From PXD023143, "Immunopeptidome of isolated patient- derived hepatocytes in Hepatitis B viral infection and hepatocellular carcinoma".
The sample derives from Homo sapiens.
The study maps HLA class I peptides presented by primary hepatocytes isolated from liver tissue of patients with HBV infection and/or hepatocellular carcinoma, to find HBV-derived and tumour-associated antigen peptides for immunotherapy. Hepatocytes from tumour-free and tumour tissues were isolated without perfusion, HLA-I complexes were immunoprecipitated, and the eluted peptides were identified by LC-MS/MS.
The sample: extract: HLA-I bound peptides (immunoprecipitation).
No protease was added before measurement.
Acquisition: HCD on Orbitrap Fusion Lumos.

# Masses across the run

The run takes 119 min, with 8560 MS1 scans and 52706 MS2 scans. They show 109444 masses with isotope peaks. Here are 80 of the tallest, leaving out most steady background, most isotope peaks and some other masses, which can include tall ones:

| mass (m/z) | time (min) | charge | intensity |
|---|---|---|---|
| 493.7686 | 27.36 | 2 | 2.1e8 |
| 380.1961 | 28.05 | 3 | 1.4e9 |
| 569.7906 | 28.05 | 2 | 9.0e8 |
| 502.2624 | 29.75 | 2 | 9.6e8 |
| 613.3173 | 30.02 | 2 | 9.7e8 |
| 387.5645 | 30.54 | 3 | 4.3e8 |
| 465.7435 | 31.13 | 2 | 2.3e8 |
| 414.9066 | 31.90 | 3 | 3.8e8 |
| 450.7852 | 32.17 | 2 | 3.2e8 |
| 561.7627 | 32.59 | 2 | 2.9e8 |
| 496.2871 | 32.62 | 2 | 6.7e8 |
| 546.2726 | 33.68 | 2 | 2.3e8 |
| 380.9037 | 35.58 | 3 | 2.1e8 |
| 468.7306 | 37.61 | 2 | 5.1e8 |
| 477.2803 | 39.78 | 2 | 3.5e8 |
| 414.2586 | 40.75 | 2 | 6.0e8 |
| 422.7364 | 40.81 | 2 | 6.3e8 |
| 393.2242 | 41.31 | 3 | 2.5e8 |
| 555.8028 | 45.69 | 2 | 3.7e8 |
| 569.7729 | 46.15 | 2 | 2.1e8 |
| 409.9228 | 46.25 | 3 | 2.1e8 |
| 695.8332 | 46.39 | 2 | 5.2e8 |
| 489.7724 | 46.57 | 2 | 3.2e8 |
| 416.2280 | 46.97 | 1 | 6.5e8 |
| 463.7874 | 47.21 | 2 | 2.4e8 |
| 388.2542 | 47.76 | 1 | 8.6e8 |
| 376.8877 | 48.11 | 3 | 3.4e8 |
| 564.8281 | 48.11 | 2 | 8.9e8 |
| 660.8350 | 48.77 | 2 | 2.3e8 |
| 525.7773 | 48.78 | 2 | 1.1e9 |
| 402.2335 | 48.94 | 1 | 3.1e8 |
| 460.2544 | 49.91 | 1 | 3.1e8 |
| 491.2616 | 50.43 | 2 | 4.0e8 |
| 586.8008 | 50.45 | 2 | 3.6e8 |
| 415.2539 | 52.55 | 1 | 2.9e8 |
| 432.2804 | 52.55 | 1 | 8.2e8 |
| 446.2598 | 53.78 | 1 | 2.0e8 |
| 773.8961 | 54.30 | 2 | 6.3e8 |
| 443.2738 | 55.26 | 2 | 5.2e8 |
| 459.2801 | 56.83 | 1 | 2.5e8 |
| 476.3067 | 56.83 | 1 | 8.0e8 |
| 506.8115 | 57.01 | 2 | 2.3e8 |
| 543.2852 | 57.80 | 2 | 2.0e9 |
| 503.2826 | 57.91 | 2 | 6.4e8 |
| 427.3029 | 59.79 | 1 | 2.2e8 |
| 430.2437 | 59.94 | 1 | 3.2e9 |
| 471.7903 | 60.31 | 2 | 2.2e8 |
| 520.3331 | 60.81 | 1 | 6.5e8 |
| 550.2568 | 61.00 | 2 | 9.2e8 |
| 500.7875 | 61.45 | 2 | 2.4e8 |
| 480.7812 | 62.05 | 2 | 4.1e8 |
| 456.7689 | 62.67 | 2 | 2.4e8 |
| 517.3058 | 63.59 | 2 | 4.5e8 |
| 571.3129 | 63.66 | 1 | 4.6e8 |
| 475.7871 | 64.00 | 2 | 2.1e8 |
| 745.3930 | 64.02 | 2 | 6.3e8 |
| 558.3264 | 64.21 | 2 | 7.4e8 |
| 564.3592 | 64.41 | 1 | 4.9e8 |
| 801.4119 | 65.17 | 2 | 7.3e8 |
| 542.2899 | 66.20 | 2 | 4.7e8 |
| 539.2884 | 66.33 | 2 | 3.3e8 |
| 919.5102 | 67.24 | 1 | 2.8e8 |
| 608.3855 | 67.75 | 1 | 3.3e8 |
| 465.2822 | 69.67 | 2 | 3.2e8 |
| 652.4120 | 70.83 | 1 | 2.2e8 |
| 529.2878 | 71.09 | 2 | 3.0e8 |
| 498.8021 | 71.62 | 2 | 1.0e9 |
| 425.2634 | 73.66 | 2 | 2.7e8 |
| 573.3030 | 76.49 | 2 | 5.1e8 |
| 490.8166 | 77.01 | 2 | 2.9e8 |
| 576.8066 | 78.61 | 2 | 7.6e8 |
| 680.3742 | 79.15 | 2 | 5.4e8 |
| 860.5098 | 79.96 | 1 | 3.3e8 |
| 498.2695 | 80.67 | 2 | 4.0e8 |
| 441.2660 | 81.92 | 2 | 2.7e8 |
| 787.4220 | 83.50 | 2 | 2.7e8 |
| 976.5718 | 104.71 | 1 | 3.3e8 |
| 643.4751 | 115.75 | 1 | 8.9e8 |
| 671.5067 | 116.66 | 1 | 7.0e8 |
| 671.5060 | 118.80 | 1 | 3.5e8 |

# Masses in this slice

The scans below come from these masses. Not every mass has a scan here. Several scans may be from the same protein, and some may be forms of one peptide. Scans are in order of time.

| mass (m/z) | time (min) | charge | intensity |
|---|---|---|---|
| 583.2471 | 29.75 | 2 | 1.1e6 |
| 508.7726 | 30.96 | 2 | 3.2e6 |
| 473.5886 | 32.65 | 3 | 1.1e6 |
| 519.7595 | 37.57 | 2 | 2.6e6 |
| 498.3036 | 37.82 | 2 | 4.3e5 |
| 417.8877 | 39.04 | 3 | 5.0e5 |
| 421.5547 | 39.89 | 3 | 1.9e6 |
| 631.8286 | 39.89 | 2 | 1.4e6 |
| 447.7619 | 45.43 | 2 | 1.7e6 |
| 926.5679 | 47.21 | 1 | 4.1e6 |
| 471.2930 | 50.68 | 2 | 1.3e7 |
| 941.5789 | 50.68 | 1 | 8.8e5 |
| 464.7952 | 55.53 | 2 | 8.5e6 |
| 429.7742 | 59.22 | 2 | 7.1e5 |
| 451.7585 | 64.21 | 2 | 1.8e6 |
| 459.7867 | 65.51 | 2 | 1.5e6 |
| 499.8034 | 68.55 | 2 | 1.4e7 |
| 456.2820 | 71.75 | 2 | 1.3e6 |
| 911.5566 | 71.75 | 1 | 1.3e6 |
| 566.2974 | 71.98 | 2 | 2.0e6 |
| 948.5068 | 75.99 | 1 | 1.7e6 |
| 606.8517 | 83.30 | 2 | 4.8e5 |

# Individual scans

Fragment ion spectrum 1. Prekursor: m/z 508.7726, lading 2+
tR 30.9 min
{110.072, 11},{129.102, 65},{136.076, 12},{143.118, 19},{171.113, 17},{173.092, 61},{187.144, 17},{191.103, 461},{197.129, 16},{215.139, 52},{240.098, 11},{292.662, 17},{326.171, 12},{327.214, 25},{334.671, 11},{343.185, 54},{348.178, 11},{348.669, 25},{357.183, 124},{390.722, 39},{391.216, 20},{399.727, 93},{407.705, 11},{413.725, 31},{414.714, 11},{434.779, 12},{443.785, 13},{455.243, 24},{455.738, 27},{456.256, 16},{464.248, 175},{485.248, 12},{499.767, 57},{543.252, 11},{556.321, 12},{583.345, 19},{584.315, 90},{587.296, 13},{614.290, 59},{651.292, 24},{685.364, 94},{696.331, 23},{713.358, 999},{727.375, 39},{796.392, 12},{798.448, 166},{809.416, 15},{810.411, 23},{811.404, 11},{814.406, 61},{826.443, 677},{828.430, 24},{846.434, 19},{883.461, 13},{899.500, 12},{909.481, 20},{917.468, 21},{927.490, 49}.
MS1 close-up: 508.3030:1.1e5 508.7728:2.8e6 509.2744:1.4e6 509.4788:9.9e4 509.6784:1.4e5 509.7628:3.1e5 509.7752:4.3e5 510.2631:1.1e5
Call: VAREQEITA
ID confidence: 99%
Protein: Ribosome-binding protein 1 (RRBP1, Q9P2E9)
Ions assigned: a(2) (143.118) | b(2) (171.113) | y(2)-H2O (173.092) | internal IT-CO (187.144) | y(2) (191.103) | internal IT-H2O (197.129) | internal IT (215.139) | b(5)²⁺ (292.662) | b(3) (327.214) | b(6)-H2O²⁺ (348.178) | b(6)-NH3²⁺ (348.669) | b(6)²⁺ (357.183) | b(7)²⁺ (413.725) | y(7)-H2O²⁺ (414.714) | b(8)-H2O²⁺ (455.243) | b(8)-NH3²⁺ (455.738) | b(4) (456.256) | b(8)²⁺ (464.248) | internal AREQ (485.248) | parent-H2O²⁺ (499.767) | internal REQE (543.252) | a(5) (556.321) | b(5) (584.315) | a(6) (685.364) | b(6)-NH3 (696.331) | b(6) (713.358) | a(7) (798.448) | b(7)-NH3 (809.416) | b(7) (826.443) | y(7) (846.434) | a(8) (899.500) | b(8)-H2O (909.481) | y(8) (917.468) | b(8) (927.490)

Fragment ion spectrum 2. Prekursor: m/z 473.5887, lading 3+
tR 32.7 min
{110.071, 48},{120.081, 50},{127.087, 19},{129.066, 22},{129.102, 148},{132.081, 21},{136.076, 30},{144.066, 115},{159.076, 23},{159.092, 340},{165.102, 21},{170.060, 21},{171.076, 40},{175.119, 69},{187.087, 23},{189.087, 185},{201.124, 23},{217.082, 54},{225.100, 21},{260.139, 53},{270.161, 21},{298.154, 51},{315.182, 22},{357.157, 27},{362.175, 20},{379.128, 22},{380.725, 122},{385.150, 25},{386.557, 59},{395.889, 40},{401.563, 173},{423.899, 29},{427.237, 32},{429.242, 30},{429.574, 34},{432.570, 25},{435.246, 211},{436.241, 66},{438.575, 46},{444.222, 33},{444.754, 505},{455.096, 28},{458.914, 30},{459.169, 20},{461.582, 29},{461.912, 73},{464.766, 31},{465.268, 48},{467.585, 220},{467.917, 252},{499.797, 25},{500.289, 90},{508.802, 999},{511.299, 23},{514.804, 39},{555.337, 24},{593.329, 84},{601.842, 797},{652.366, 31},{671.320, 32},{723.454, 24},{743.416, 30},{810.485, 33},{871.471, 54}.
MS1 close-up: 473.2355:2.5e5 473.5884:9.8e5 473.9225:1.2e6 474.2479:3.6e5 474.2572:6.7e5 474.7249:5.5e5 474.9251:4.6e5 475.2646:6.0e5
Call: DTWKQSTQRLR
ID confidence: 99%
Protein: Insulin-like growth factor 2 (IGF2, P01344)
Ions assigned: imm. W (159.092) | y(1) (175.119) | a(2) (189.087) | b(2) (217.082) | internal WK (315.182) | y(6)²⁺ (380.725) | b(3)-H2O (385.150) | y(9)³⁺ (401.563) | y(10)³⁺ (435.246) | y(7)-NH3²⁺ (436.241) | y(7)²⁺ (444.754) | parent-H2O³⁺ (467.585) | parent-NH3³⁺ (467.917) | y(8)-H2O²⁺ (499.797) | y(8)-NH3²⁺ (500.289) | y(8)²⁺ (508.802) | y(4)-NH3 (555.337) | y(9)-NH3²⁺ (593.329) | y(9)²⁺ (601.842) | y(10)²⁺ (652.366) | y(6)-NH3 (743.416) | y(7)-NH3 (871.471)

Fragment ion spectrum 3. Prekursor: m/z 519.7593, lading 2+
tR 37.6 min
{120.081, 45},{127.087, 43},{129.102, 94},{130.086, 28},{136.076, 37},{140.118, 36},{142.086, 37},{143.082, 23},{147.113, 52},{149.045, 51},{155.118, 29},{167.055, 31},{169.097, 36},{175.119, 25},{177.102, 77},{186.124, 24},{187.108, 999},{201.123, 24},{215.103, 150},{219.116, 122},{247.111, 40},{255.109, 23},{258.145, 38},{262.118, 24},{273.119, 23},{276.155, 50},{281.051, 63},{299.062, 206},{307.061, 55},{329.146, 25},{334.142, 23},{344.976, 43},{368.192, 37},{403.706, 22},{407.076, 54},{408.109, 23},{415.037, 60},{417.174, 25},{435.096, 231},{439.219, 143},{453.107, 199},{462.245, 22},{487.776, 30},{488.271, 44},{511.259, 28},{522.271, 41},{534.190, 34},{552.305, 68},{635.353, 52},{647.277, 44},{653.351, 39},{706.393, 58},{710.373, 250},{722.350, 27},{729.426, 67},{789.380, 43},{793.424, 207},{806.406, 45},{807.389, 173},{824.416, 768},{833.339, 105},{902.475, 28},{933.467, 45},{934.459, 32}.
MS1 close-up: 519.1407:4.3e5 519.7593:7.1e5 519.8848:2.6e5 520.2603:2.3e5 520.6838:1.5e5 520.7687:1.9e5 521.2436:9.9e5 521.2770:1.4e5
Call: DVNGTLYEK
ID confidence: 99%
Protein: Lysine-specific demethylase 4A (KDM4A, O75164)
Ions assigned: y(1)-H2O (129.102) | y(1)-NH3 (130.086) | imm. Y (136.076) | y(1) (147.113) | a(2) (187.108) | b(2) (215.103) | internal NGT-H2O (255.109) | y(2)-H2O (258.145) | internal NGT (273.119) | y(2) (276.155) | b(3) (329.146) | y(7)-H2O²⁺ (403.706) | y(3) (439.219) | y(8)²⁺ (462.245) | y(4) (552.305) | y(5) (653.351) | y(6) (710.373) | y(7)-H2O (806.406) | y(7)-NH3 (807.389) | y(7) (824.416)

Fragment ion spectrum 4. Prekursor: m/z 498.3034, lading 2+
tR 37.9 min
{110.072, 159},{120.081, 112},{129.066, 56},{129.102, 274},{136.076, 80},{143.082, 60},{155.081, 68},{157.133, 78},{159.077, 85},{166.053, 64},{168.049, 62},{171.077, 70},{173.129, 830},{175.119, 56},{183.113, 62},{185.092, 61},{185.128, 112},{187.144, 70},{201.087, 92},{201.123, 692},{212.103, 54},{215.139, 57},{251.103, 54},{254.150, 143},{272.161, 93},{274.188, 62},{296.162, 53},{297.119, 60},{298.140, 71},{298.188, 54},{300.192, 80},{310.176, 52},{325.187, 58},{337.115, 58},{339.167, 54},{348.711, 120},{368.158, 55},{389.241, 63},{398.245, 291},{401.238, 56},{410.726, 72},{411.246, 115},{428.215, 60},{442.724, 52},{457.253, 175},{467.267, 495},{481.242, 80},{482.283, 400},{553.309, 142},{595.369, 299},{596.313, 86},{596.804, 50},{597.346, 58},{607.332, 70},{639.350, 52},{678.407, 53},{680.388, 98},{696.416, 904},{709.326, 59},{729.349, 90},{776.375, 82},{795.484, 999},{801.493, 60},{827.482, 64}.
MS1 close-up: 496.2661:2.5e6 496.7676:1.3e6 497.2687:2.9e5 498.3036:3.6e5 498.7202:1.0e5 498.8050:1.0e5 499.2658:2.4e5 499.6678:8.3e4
Call: TVVTIAHRV
ID confidence: 99%
Protein: ATP-binding cassette sub-family C member 9 (ABCC9, O60706) (or a close relative)
Ions assigned: imm. H (110.072) | internal IA-CO (157.133) | a(2) (173.129) | b(2)-H2O (183.113) | internal IA (185.128) | internal TI-CO (187.144) | b(2) (201.123) | internal TI (215.139) | y(2) (274.188) | y(5)²⁺ (298.188) | b(3) (300.192) | y(6)²⁺ (348.711) | y(7)-H2O²⁺ (389.241) | y(7)²⁺ (398.245) | b(4) (401.238) | y(3) (411.246) | y(4) (482.283) | y(5) (595.369) | y(6)-H2O (678.407) | y(6) (696.416) | y(7) (795.484)

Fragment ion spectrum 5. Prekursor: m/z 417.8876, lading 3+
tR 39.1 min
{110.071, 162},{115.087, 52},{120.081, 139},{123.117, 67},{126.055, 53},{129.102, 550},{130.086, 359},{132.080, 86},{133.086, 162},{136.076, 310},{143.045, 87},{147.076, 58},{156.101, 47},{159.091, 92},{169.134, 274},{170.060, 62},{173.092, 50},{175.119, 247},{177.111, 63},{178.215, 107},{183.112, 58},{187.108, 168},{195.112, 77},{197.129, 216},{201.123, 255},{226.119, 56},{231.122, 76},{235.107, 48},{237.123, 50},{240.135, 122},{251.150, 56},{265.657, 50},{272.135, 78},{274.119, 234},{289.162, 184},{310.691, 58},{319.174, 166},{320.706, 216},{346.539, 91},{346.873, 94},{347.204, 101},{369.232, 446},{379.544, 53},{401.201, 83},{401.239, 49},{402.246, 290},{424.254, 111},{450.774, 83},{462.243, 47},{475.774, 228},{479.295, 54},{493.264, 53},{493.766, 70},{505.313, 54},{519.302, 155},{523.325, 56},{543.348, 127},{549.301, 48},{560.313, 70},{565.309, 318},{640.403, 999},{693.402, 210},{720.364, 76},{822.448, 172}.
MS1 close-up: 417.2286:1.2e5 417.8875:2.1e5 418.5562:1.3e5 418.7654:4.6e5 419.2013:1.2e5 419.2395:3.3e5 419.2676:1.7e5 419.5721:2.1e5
Call: DWKEKYINR
ID confidence: 99%
Protein: Procollagen-lysine,2-oxoglutarate 5-dioxygenase 2 (PLOD2, O00469)
Ions assigned: imm. Y (136.076) | imm. W (159.091) | y(1) (175.119) | y(2)-NH3 (272.135) | a(2) (274.119) | y(2) (289.162) | y(5)²⁺ (347.204) | y(8)³⁺ (379.544) | y(3) (402.246) | y(7)²⁺ (475.774) | internal KEKY (549.301) | y(4) (565.309) | y(5) (693.402) | y(6) (822.448)

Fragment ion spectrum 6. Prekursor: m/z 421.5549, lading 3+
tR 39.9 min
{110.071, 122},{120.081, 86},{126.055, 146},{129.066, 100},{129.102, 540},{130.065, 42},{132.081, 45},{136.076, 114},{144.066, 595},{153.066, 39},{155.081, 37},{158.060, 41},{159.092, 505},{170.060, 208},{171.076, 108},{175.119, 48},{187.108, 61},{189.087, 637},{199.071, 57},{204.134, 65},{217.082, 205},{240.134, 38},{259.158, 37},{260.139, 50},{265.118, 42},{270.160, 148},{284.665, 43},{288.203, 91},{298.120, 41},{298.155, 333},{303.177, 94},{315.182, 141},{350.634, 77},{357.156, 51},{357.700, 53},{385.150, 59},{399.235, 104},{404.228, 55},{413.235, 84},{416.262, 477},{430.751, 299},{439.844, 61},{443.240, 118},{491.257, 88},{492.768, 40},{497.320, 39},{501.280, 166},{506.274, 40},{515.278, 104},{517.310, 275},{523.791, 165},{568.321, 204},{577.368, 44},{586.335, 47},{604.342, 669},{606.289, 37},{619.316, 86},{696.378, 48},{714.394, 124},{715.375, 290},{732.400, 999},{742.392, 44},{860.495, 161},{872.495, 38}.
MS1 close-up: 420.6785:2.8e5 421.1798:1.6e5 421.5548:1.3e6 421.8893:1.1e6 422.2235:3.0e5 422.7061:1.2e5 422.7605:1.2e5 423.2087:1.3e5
Compared with scan 2, this peptide measures about 156.10 Da lighter. The peaks in common include that scan's b(2). Moved by the same mass, divided by the ion's charge: that scan's y(8)²⁺ to 430.751 (y(7)²⁺ here), y(9)²⁺ to 523.791 (y(8)²⁺ here).
Call: DTWKQSTQRL
ID confidence: 99%
Protein: Insulin-like growth factor 2 (IGF2, P01344)
Ions assigned: imm. W (159.092) | a(2) (189.087) | b(2)-H2O (199.071) | b(2) (217.082) | y(4)²⁺ (259.158) | y(2) (288.203) | internal WK (315.182) | y(6)-H2O²⁺ (357.700) | b(3)-H2O (385.150) | y(3)-NH3 (399.235) | y(3) (416.262) | y(7)²⁺ (430.751) | internal WKQ (443.240) | y(8)-NH3²⁺ (515.278) | y(4) (517.310) | y(8)²⁺ (523.791) | y(5)-H2O (586.335) | y(5) (604.342) | y(6)-H2O (714.394) | y(6)-NH3 (715.375) | y(6) (732.400) | y(7) (860.495)

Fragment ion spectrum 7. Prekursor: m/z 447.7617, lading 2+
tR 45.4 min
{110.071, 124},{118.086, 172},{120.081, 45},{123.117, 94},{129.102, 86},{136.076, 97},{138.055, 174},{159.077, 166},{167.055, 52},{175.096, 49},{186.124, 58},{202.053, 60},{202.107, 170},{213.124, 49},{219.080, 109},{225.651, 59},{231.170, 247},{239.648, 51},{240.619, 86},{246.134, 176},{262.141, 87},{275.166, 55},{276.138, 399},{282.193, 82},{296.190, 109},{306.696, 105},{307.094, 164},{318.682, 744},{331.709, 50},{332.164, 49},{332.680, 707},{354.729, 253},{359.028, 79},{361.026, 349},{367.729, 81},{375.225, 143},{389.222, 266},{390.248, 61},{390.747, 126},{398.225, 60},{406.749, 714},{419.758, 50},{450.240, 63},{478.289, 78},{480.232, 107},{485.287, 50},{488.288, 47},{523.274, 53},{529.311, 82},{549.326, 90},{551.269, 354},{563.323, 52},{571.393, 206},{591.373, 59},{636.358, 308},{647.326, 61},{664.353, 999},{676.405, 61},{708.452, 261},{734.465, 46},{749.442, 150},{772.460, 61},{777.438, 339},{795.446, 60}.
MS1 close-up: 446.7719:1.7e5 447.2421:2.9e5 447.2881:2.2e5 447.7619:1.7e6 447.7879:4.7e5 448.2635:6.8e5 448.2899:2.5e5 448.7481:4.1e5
Call: DAHRALLV
ID confidence: 99%
Protein: Paraneoplastic antigen-like protein 8B (PNMA8B, Q9ULN7)
Ions assigned: imm. H (110.071) | y(1) (118.086) | a(2) (159.077) | y(2) (231.170) | b(4)²⁺ (240.619) | b(5)²⁺ (276.138) | b(6)²⁺ (332.680) | y(6)²⁺ (354.729) | b(7)²⁺ (389.222) | y(7)²⁺ (390.248) | internal HRAL (478.289) | b(4) (480.232) | a(5) (523.274) | b(5) (551.269) | y(5) (571.393) | a(6) (636.358) | b(6)-NH3 (647.326) | b(6) (664.353) | y(6) (708.452) | a(7) (749.442) | b(7) (777.438)

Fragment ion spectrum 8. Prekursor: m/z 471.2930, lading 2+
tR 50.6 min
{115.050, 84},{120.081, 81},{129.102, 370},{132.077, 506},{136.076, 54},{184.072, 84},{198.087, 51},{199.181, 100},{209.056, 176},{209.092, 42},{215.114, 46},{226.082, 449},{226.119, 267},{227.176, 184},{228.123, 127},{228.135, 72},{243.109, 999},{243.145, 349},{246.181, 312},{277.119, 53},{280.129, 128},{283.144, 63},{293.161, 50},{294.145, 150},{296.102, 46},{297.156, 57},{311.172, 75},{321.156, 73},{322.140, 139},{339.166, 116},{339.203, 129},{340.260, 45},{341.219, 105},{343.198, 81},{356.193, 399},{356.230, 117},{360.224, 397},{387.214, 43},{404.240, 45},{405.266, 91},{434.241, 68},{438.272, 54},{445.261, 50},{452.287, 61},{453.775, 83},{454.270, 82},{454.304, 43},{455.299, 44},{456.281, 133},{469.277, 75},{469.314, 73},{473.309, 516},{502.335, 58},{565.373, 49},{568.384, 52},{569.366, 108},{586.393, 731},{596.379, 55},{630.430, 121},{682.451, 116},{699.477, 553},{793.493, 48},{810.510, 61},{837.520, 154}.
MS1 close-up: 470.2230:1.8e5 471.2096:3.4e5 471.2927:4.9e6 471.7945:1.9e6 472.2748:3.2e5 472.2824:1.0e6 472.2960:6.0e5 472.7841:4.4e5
Call: NQIILNKV
ID confidence: 99%
Protein: Protein lin-54 homolog (LIN54, Q6MZP7)
Ions assigned: internal II-CO (199.181) | a(2) (215.114) | b(2)-NH3 (226.082) | internal II (227.176) | internal LN (228.135) | b(2) (243.109) | internal NK (243.145) | y(2) (246.181) | b(3)-NH3 (339.166) | internal IIL (340.260) | internal ILN (341.219) | y(3)-NH3 (343.198) | b(3) (356.193) | internal LNK (356.230) | y(3) (360.224) | b(7)-NH3²⁺ (404.240) | internal IILN (454.304) | y(4)-H2O (455.299) | y(4)-NH3 (456.281) | b(4) (469.277) | internal ILNK (469.314) | y(4) (473.309) | y(5)-NH3 (569.366) | y(5) (586.393) | y(6)-NH3 (682.451) | y(6) (699.477) | y(7)-NH3 (810.510)

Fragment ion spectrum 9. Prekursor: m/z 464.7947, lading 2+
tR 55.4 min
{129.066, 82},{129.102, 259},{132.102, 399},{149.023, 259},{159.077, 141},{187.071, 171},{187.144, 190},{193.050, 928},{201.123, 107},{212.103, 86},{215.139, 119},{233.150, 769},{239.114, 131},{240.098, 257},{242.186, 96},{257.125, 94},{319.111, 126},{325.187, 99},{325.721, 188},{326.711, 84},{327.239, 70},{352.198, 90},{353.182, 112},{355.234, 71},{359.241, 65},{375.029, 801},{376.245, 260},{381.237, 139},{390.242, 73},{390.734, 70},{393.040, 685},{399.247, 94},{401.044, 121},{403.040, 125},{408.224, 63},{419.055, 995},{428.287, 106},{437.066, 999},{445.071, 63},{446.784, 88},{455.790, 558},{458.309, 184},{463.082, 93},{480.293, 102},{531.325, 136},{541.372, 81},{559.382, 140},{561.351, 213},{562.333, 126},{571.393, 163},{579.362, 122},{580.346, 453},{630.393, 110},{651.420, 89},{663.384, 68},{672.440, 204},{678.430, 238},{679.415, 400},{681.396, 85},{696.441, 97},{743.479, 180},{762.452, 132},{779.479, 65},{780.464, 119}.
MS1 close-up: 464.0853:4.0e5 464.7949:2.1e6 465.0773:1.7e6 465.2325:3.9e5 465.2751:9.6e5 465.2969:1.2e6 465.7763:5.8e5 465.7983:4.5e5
Call: QQIKVVTI
ID confidence: 99%
Protein: Protein lin-54 homolog (LIN54, Q6MZP7)
Ions assigned: y(1) (132.102) | y(2)-H2O (215.139) | y(2) (233.150) | b(2)-H2O (239.114) | b(2)-NH3 (240.098) | b(2) (257.125) | internal KVV (327.239) | b(3)-H2O (352.198) | b(3)-NH3 (353.182) | b(7)-H2O²⁺ (390.242) | b(7)-NH3²⁺ (390.734) | b(7)²⁺ (399.247) | internal KVVT (428.287) | parent-H2O²⁺ (455.790) | b(4)-H2O (480.293) | y(5)-H2O (541.372) | y(5) (559.382) | b(5)-H2O (579.362) | b(5)-NH3 (580.346) | b(6)-H2O (678.430) | b(6)-NH3 (679.415) | b(6) (696.441) | b(7)-H2O (779.479) | b(7)-NH3 (780.464)

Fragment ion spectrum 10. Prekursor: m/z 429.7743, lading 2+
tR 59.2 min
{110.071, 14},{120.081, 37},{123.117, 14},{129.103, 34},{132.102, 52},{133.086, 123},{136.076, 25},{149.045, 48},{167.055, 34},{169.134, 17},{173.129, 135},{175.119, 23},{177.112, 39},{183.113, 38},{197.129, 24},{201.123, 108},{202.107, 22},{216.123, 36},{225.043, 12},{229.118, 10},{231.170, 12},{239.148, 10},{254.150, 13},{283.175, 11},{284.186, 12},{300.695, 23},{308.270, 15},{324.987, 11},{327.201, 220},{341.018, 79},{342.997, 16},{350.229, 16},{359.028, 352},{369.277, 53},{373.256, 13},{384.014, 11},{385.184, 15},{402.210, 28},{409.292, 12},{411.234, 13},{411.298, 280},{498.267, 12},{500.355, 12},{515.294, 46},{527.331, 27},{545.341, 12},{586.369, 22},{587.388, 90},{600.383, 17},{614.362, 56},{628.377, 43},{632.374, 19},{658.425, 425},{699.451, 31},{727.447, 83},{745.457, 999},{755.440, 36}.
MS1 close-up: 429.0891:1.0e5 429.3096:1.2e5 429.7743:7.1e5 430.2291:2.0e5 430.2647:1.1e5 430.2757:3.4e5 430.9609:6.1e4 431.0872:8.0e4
Call: ISASRLVL
ID confidence: 99%
Protein: E3 ubiquitin-protein ligase MSL2 (MSL2, Q9HCI7)
Ions assigned: y(1) (132.102) | a(2) (173.129) | b(2)-H2O (183.113) | b(2) (201.123) | y(2) (231.170) | b(3)-H2O (254.150) | internal SASR (402.210) | b(5)-NH3 (498.267) | y(4) (500.355) | b(5) (515.294) | y(5) (587.388) | a(6) (600.383) | b(6) (628.377) | y(6) (658.425) | a(7) (699.451) | b(7) (727.447) | y(7) (745.457)

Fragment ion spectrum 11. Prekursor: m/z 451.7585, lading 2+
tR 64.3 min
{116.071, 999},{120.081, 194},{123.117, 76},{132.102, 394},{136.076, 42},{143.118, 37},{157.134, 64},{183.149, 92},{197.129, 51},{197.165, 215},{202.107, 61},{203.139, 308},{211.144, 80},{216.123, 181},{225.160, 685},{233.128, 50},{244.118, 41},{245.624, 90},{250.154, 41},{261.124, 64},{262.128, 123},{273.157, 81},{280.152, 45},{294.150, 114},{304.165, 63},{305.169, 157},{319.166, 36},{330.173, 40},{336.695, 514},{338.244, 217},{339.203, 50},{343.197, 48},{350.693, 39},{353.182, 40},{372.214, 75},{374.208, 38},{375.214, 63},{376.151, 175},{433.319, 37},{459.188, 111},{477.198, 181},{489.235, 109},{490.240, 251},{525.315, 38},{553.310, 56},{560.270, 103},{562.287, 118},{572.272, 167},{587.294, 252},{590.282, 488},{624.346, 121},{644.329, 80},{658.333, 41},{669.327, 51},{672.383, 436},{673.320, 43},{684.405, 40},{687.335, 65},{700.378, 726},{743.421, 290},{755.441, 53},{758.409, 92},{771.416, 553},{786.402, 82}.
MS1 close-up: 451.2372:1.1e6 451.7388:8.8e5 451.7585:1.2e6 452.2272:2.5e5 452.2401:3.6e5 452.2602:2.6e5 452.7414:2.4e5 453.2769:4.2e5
Call: FARDPLAL
ID confidence: 99%
Protein: Protocadherin-16 (DCHS1, Q96JQ0)
Ions assigned: imm. F (120.081) | y(1) (132.102) | y(2) (203.139) | b(4)²⁺ (245.624) | b(5)²⁺ (294.150) | b(6)²⁺ (350.693) | b(3) (375.214) | b(4) (490.240) | b(5) (587.294) | a(6) (672.383) | y(6) (684.405) | b(6) (700.378) | a(7) (743.421) | y(7) (755.441) | b(7) (771.416)

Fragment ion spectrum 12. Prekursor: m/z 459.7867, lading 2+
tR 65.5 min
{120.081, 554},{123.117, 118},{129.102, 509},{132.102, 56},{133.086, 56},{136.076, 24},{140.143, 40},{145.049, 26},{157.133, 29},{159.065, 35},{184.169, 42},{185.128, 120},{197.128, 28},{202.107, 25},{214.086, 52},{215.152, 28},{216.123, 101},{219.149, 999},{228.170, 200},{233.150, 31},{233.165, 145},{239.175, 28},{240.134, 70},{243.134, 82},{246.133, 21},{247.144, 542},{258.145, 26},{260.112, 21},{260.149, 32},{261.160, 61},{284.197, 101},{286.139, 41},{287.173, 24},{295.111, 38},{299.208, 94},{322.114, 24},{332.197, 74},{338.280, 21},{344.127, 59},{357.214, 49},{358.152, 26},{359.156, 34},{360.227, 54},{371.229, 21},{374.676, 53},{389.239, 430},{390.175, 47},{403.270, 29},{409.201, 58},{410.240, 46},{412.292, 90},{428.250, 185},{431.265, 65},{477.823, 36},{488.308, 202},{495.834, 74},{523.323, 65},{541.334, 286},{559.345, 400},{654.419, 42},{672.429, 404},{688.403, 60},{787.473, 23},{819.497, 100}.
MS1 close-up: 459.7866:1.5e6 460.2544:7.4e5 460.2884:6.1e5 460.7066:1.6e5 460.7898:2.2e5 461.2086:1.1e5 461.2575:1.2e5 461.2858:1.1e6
Call: VFIAVKEI
ID confidence: 99%
Protein: PDZ domain-containing protein 8 (PDZD8, Q8NEN9)
Ions assigned: imm. F (120.081) | y(1) (132.102) | internal IA-CO (157.133) | internal IA (185.128) | a(2) (219.149) | internal VK (228.170) | internal FI-CO (233.165) | internal KE-H2O (240.134) | y(2)-H2O (243.134) | b(2) (247.144) | internal KE (258.145) | internal FI (261.160) | internal IAV (284.197) | internal AVK (299.208) | internal FIA (332.197) | internal VKE (357.214) | b(3) (360.227) | y(3)-H2O (371.229) | y(3) (389.239) | a(4) (403.270) | internal IAVK (412.292) | internal AVKE (428.250) | b(4) (431.265) | y(4) (488.308) | y(5)-H2O (541.334) | y(5) (559.345) | y(6)-H2O (654.419) | y(6) (672.429) | b(7) (787.473) | y(7) (819.497)

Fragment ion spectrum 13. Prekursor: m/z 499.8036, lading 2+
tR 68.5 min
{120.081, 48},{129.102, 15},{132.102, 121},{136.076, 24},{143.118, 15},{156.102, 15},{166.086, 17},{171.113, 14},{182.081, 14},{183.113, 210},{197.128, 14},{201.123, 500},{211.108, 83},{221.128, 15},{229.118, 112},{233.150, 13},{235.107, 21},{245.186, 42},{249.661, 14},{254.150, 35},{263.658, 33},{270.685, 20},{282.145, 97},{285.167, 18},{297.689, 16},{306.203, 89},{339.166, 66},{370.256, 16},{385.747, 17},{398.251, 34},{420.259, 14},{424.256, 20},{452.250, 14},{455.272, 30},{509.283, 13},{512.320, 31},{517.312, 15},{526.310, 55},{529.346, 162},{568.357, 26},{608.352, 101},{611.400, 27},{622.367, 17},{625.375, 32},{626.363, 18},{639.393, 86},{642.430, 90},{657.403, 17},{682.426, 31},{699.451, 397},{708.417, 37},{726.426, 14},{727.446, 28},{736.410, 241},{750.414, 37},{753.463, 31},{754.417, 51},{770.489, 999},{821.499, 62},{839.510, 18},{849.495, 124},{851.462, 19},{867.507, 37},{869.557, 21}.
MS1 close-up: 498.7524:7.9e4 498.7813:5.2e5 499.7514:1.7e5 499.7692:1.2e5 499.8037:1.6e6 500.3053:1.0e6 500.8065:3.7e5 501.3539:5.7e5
Call: EVAGLRQLL
ID confidence: 99%
Protein: Ribosome-binding protein 1 (RRBP1, Q9P2E9)
Ions assigned: y(1) (132.102) | internal VA-CO (143.118) | internal VA (171.113) | a(2) (201.123) | b(2)-H2O (211.108) | b(2) (229.118) | y(2) (245.186) | b(3)-H2O (282.145) | internal RQ (285.167) | b(4)-H2O (339.166) | y(7)²⁺ (385.747) | internal LRQ (398.251) | b(5)-H2O (452.250) | internal GLRQ (455.272) | y(4)-NH3 (512.320) | y(4) (529.346) | b(6)-H2O (608.352) | b(6) (626.363) | y(5) (642.430) | y(6)-NH3 (682.426) | y(6) (699.451) | a(7) (726.426) | b(7)-H2O (736.410) | y(7)-NH3 (753.463) | b(7) (754.417) | y(7) (770.489) | a(8) (839.510) | b(8)-H2O (849.495) | b(8) (867.507) | y(8) (869.557)

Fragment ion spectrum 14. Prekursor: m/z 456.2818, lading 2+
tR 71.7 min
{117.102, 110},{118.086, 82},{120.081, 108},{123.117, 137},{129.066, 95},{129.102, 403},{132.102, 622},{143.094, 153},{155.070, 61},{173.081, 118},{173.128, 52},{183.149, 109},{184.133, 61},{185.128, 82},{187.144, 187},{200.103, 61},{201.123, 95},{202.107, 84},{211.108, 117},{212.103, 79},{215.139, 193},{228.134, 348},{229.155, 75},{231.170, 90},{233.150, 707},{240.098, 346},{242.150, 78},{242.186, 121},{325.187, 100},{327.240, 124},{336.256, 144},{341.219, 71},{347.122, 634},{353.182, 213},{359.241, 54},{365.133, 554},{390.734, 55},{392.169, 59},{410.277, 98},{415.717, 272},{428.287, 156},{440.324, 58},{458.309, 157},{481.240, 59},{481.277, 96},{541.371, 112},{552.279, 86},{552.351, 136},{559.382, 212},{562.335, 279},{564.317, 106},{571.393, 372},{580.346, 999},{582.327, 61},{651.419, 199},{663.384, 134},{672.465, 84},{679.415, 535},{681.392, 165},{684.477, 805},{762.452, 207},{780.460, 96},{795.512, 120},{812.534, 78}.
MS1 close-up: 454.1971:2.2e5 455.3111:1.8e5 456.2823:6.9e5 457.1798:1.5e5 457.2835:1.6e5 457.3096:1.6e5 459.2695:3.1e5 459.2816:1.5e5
Relative to scan 9, this peptide measures about 17.03 Da lighter. Shared peaks include that scan's y(1), y(2) and y(5). Moved by the same mass, divided by the ion's charge: that scan's b(2) to 240.098, b(6) to 679.415, b(7)²⁺ to 390.734.
Call: [Gln->pyro-Glu]-QQIKVVTI
ID confidence: 99%
Protein: Protein lin-54 homolog (LIN54, Q6MZP7)
Ions assigned: y(1) (132.102) | a(2) (212.103) | y(2)-H2O (215.139) | y(2) (233.150) | b(2) (240.098) | a(3) (325.187) | internal KVV (327.240) | b(3) (353.182) | b(7)²⁺ (390.734) | internal KVVT (428.287) | internal IKVV (440.324) | b(4) (481.277) | y(5)-H2O (541.371) | a(5) (552.351) | y(5) (559.382) | b(5)-H2O (562.335) | b(5) (580.346) | a(6) (651.419) | y(6) (672.465) | b(6) (679.415) | b(7)-H2O (762.452) | b(7) (780.460)

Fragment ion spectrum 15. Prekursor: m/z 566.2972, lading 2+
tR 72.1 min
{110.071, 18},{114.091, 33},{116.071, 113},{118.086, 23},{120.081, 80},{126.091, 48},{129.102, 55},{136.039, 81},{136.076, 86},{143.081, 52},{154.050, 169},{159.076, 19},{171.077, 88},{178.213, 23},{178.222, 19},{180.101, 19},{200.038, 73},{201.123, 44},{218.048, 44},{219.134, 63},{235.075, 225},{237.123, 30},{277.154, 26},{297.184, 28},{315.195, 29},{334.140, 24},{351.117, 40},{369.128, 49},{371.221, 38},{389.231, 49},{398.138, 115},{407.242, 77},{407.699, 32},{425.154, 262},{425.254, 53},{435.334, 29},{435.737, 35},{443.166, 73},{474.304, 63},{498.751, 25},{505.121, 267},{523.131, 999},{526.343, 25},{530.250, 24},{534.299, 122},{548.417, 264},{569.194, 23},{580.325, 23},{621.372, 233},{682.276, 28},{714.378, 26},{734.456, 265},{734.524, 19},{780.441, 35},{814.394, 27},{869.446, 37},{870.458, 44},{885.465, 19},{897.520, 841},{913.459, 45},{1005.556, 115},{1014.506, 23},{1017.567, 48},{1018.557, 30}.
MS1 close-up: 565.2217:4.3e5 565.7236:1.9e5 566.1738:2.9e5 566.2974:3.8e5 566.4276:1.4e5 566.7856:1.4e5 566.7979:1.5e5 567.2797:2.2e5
Call: SM[Oxidation]YLFRVTV
ID confidence: 99%
Protein: Glucose-6-phosphate exchanger SLC37A4 (SLC37A4, O43826)
Ions assigned: y(1) (118.086) | imm. F (120.081) | imm. Y (136.076) | b(2)-CH4SO (171.077) | y(2)-H2O (201.123) | y(2) (219.134) | b(2) (235.075) | b(3)-CH4SO (334.140) | b(3) (398.138) | b(6)²⁺ (407.699) | y(4) (474.304) | b(8)-H2O²⁺ (498.751) | parent-CH4SO²⁺ (534.299) | internal YLFR (580.325) | y(5) (621.372) | y(6) (734.456) | b(6) (814.394) | a(7) (885.465) | y(7) (897.520) | b(7) (913.459) | b(8) (1014.506)

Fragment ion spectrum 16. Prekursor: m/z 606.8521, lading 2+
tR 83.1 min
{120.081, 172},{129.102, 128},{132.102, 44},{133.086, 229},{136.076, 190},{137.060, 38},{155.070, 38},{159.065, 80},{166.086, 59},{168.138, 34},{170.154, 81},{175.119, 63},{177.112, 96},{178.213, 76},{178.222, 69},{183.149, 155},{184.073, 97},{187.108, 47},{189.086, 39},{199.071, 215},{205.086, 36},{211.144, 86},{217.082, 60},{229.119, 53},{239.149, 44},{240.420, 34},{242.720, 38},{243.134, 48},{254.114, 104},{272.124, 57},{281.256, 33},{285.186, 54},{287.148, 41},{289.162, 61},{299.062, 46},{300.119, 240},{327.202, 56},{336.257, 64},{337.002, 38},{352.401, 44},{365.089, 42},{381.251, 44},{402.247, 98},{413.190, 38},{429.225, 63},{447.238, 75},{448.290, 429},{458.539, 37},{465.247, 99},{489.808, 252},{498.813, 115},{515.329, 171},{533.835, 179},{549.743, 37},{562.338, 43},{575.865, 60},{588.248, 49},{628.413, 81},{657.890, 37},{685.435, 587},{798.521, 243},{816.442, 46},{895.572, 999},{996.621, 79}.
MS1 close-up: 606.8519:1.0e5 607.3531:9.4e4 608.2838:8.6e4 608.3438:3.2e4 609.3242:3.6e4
Call: DTTPLGLILNR
ID confidence: 99%
Protein: ATP-binding cassette sub-family C member 9 (ABCC9, O60706)
Ions assigned: y(1) (175.119) | internal PL-CO (183.149) | a(2) (189.086) | b(2)-H2O (199.071) | internal PL (211.144) | b(2) (217.082) | y(2) (289.162) | b(3)-H2O (300.119) | internal PLGL (381.251) | y(3) (402.247) | y(8)²⁺ (448.290) | y(9)-H2O²⁺ (489.808) | y(9)²⁺ (498.813) | y(4) (515.329) | y(5) (628.413) | y(6) (685.435) | y(7) (798.521) | y(8) (895.572) | y(9) (996.621)

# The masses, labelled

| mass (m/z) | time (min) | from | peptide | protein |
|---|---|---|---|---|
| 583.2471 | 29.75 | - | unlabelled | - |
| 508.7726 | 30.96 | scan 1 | VAREQEITA | RRBP1 |
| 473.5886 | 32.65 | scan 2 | DTWKQSTQRLR | IGF2 |
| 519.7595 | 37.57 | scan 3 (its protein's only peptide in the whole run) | DVNGTLYEK | KDM4A (rests on one peptide) |
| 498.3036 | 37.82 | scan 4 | TVVTIAHRV | ABCC9 (or a close relative) |
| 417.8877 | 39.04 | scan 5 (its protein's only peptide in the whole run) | DWKEKYINR | PLOD2 (rests on one peptide) |
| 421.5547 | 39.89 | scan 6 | DTWKQSTQRL | IGF2 |
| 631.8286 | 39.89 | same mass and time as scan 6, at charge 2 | DTWKQSTQRL | IGF2 |
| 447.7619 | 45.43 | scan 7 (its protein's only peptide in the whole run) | DAHRALLV | PNMA8B (rests on one peptide) |
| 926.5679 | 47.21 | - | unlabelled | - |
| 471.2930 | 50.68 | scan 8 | NQIILNKV | LIN54 |
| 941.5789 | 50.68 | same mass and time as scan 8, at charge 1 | NQIILNKV | LIN54 |
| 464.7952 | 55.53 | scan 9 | QQIKVVTI | LIN54 |
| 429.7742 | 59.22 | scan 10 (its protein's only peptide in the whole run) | ISASRLVL | MSL2 (rests on one peptide) |
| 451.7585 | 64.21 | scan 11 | FARDPLAL | DCHS1 |
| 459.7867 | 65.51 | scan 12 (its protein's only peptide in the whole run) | VFIAVKEI | PDZD8 (rests on one peptide) |
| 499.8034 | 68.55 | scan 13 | EVAGLRQLL | RRBP1 |
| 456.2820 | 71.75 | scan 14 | [Gln->pyro-Glu]-QQIKVVTI | LIN54 |
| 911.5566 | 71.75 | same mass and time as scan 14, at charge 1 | [Gln->pyro-Glu]-QQIKVVTI | LIN54 |
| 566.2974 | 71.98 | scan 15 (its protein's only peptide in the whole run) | SM[Oxidation]YLFRVTV | SLC37A4 (rests on one peptide) |
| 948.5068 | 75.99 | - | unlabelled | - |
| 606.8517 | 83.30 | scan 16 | DTTPLGLILNR | ABCC9 |

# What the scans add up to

- Scans 1 and 13: 2 peptides of Ribosome-binding protein 1 (RRBP1, Q9P2E9). These scans cover residues 749-757 and 1222-1230 of its 1410 residues.
- Scans 2 and 6: 2 peptides of Insulin-like growth factor 2 (IGF2, P01344). These scans cover residues 117-127 of its 180 residues.
- Scans 4 and 16: 2 peptides of ATP-binding cassette sub-family C member 9 (ABCC9, O60706). These scans cover residues 1085-1095 and 1499-1507 of its 1549 residues. 1 of the peptides could also come from a close relative.
- Scans 8, 9 and 14: 2 peptides of Protein lin-54 homolog (LIN54, Q6MZP7). These scans cover residues 113-120 and 181-188 of its 749 residues.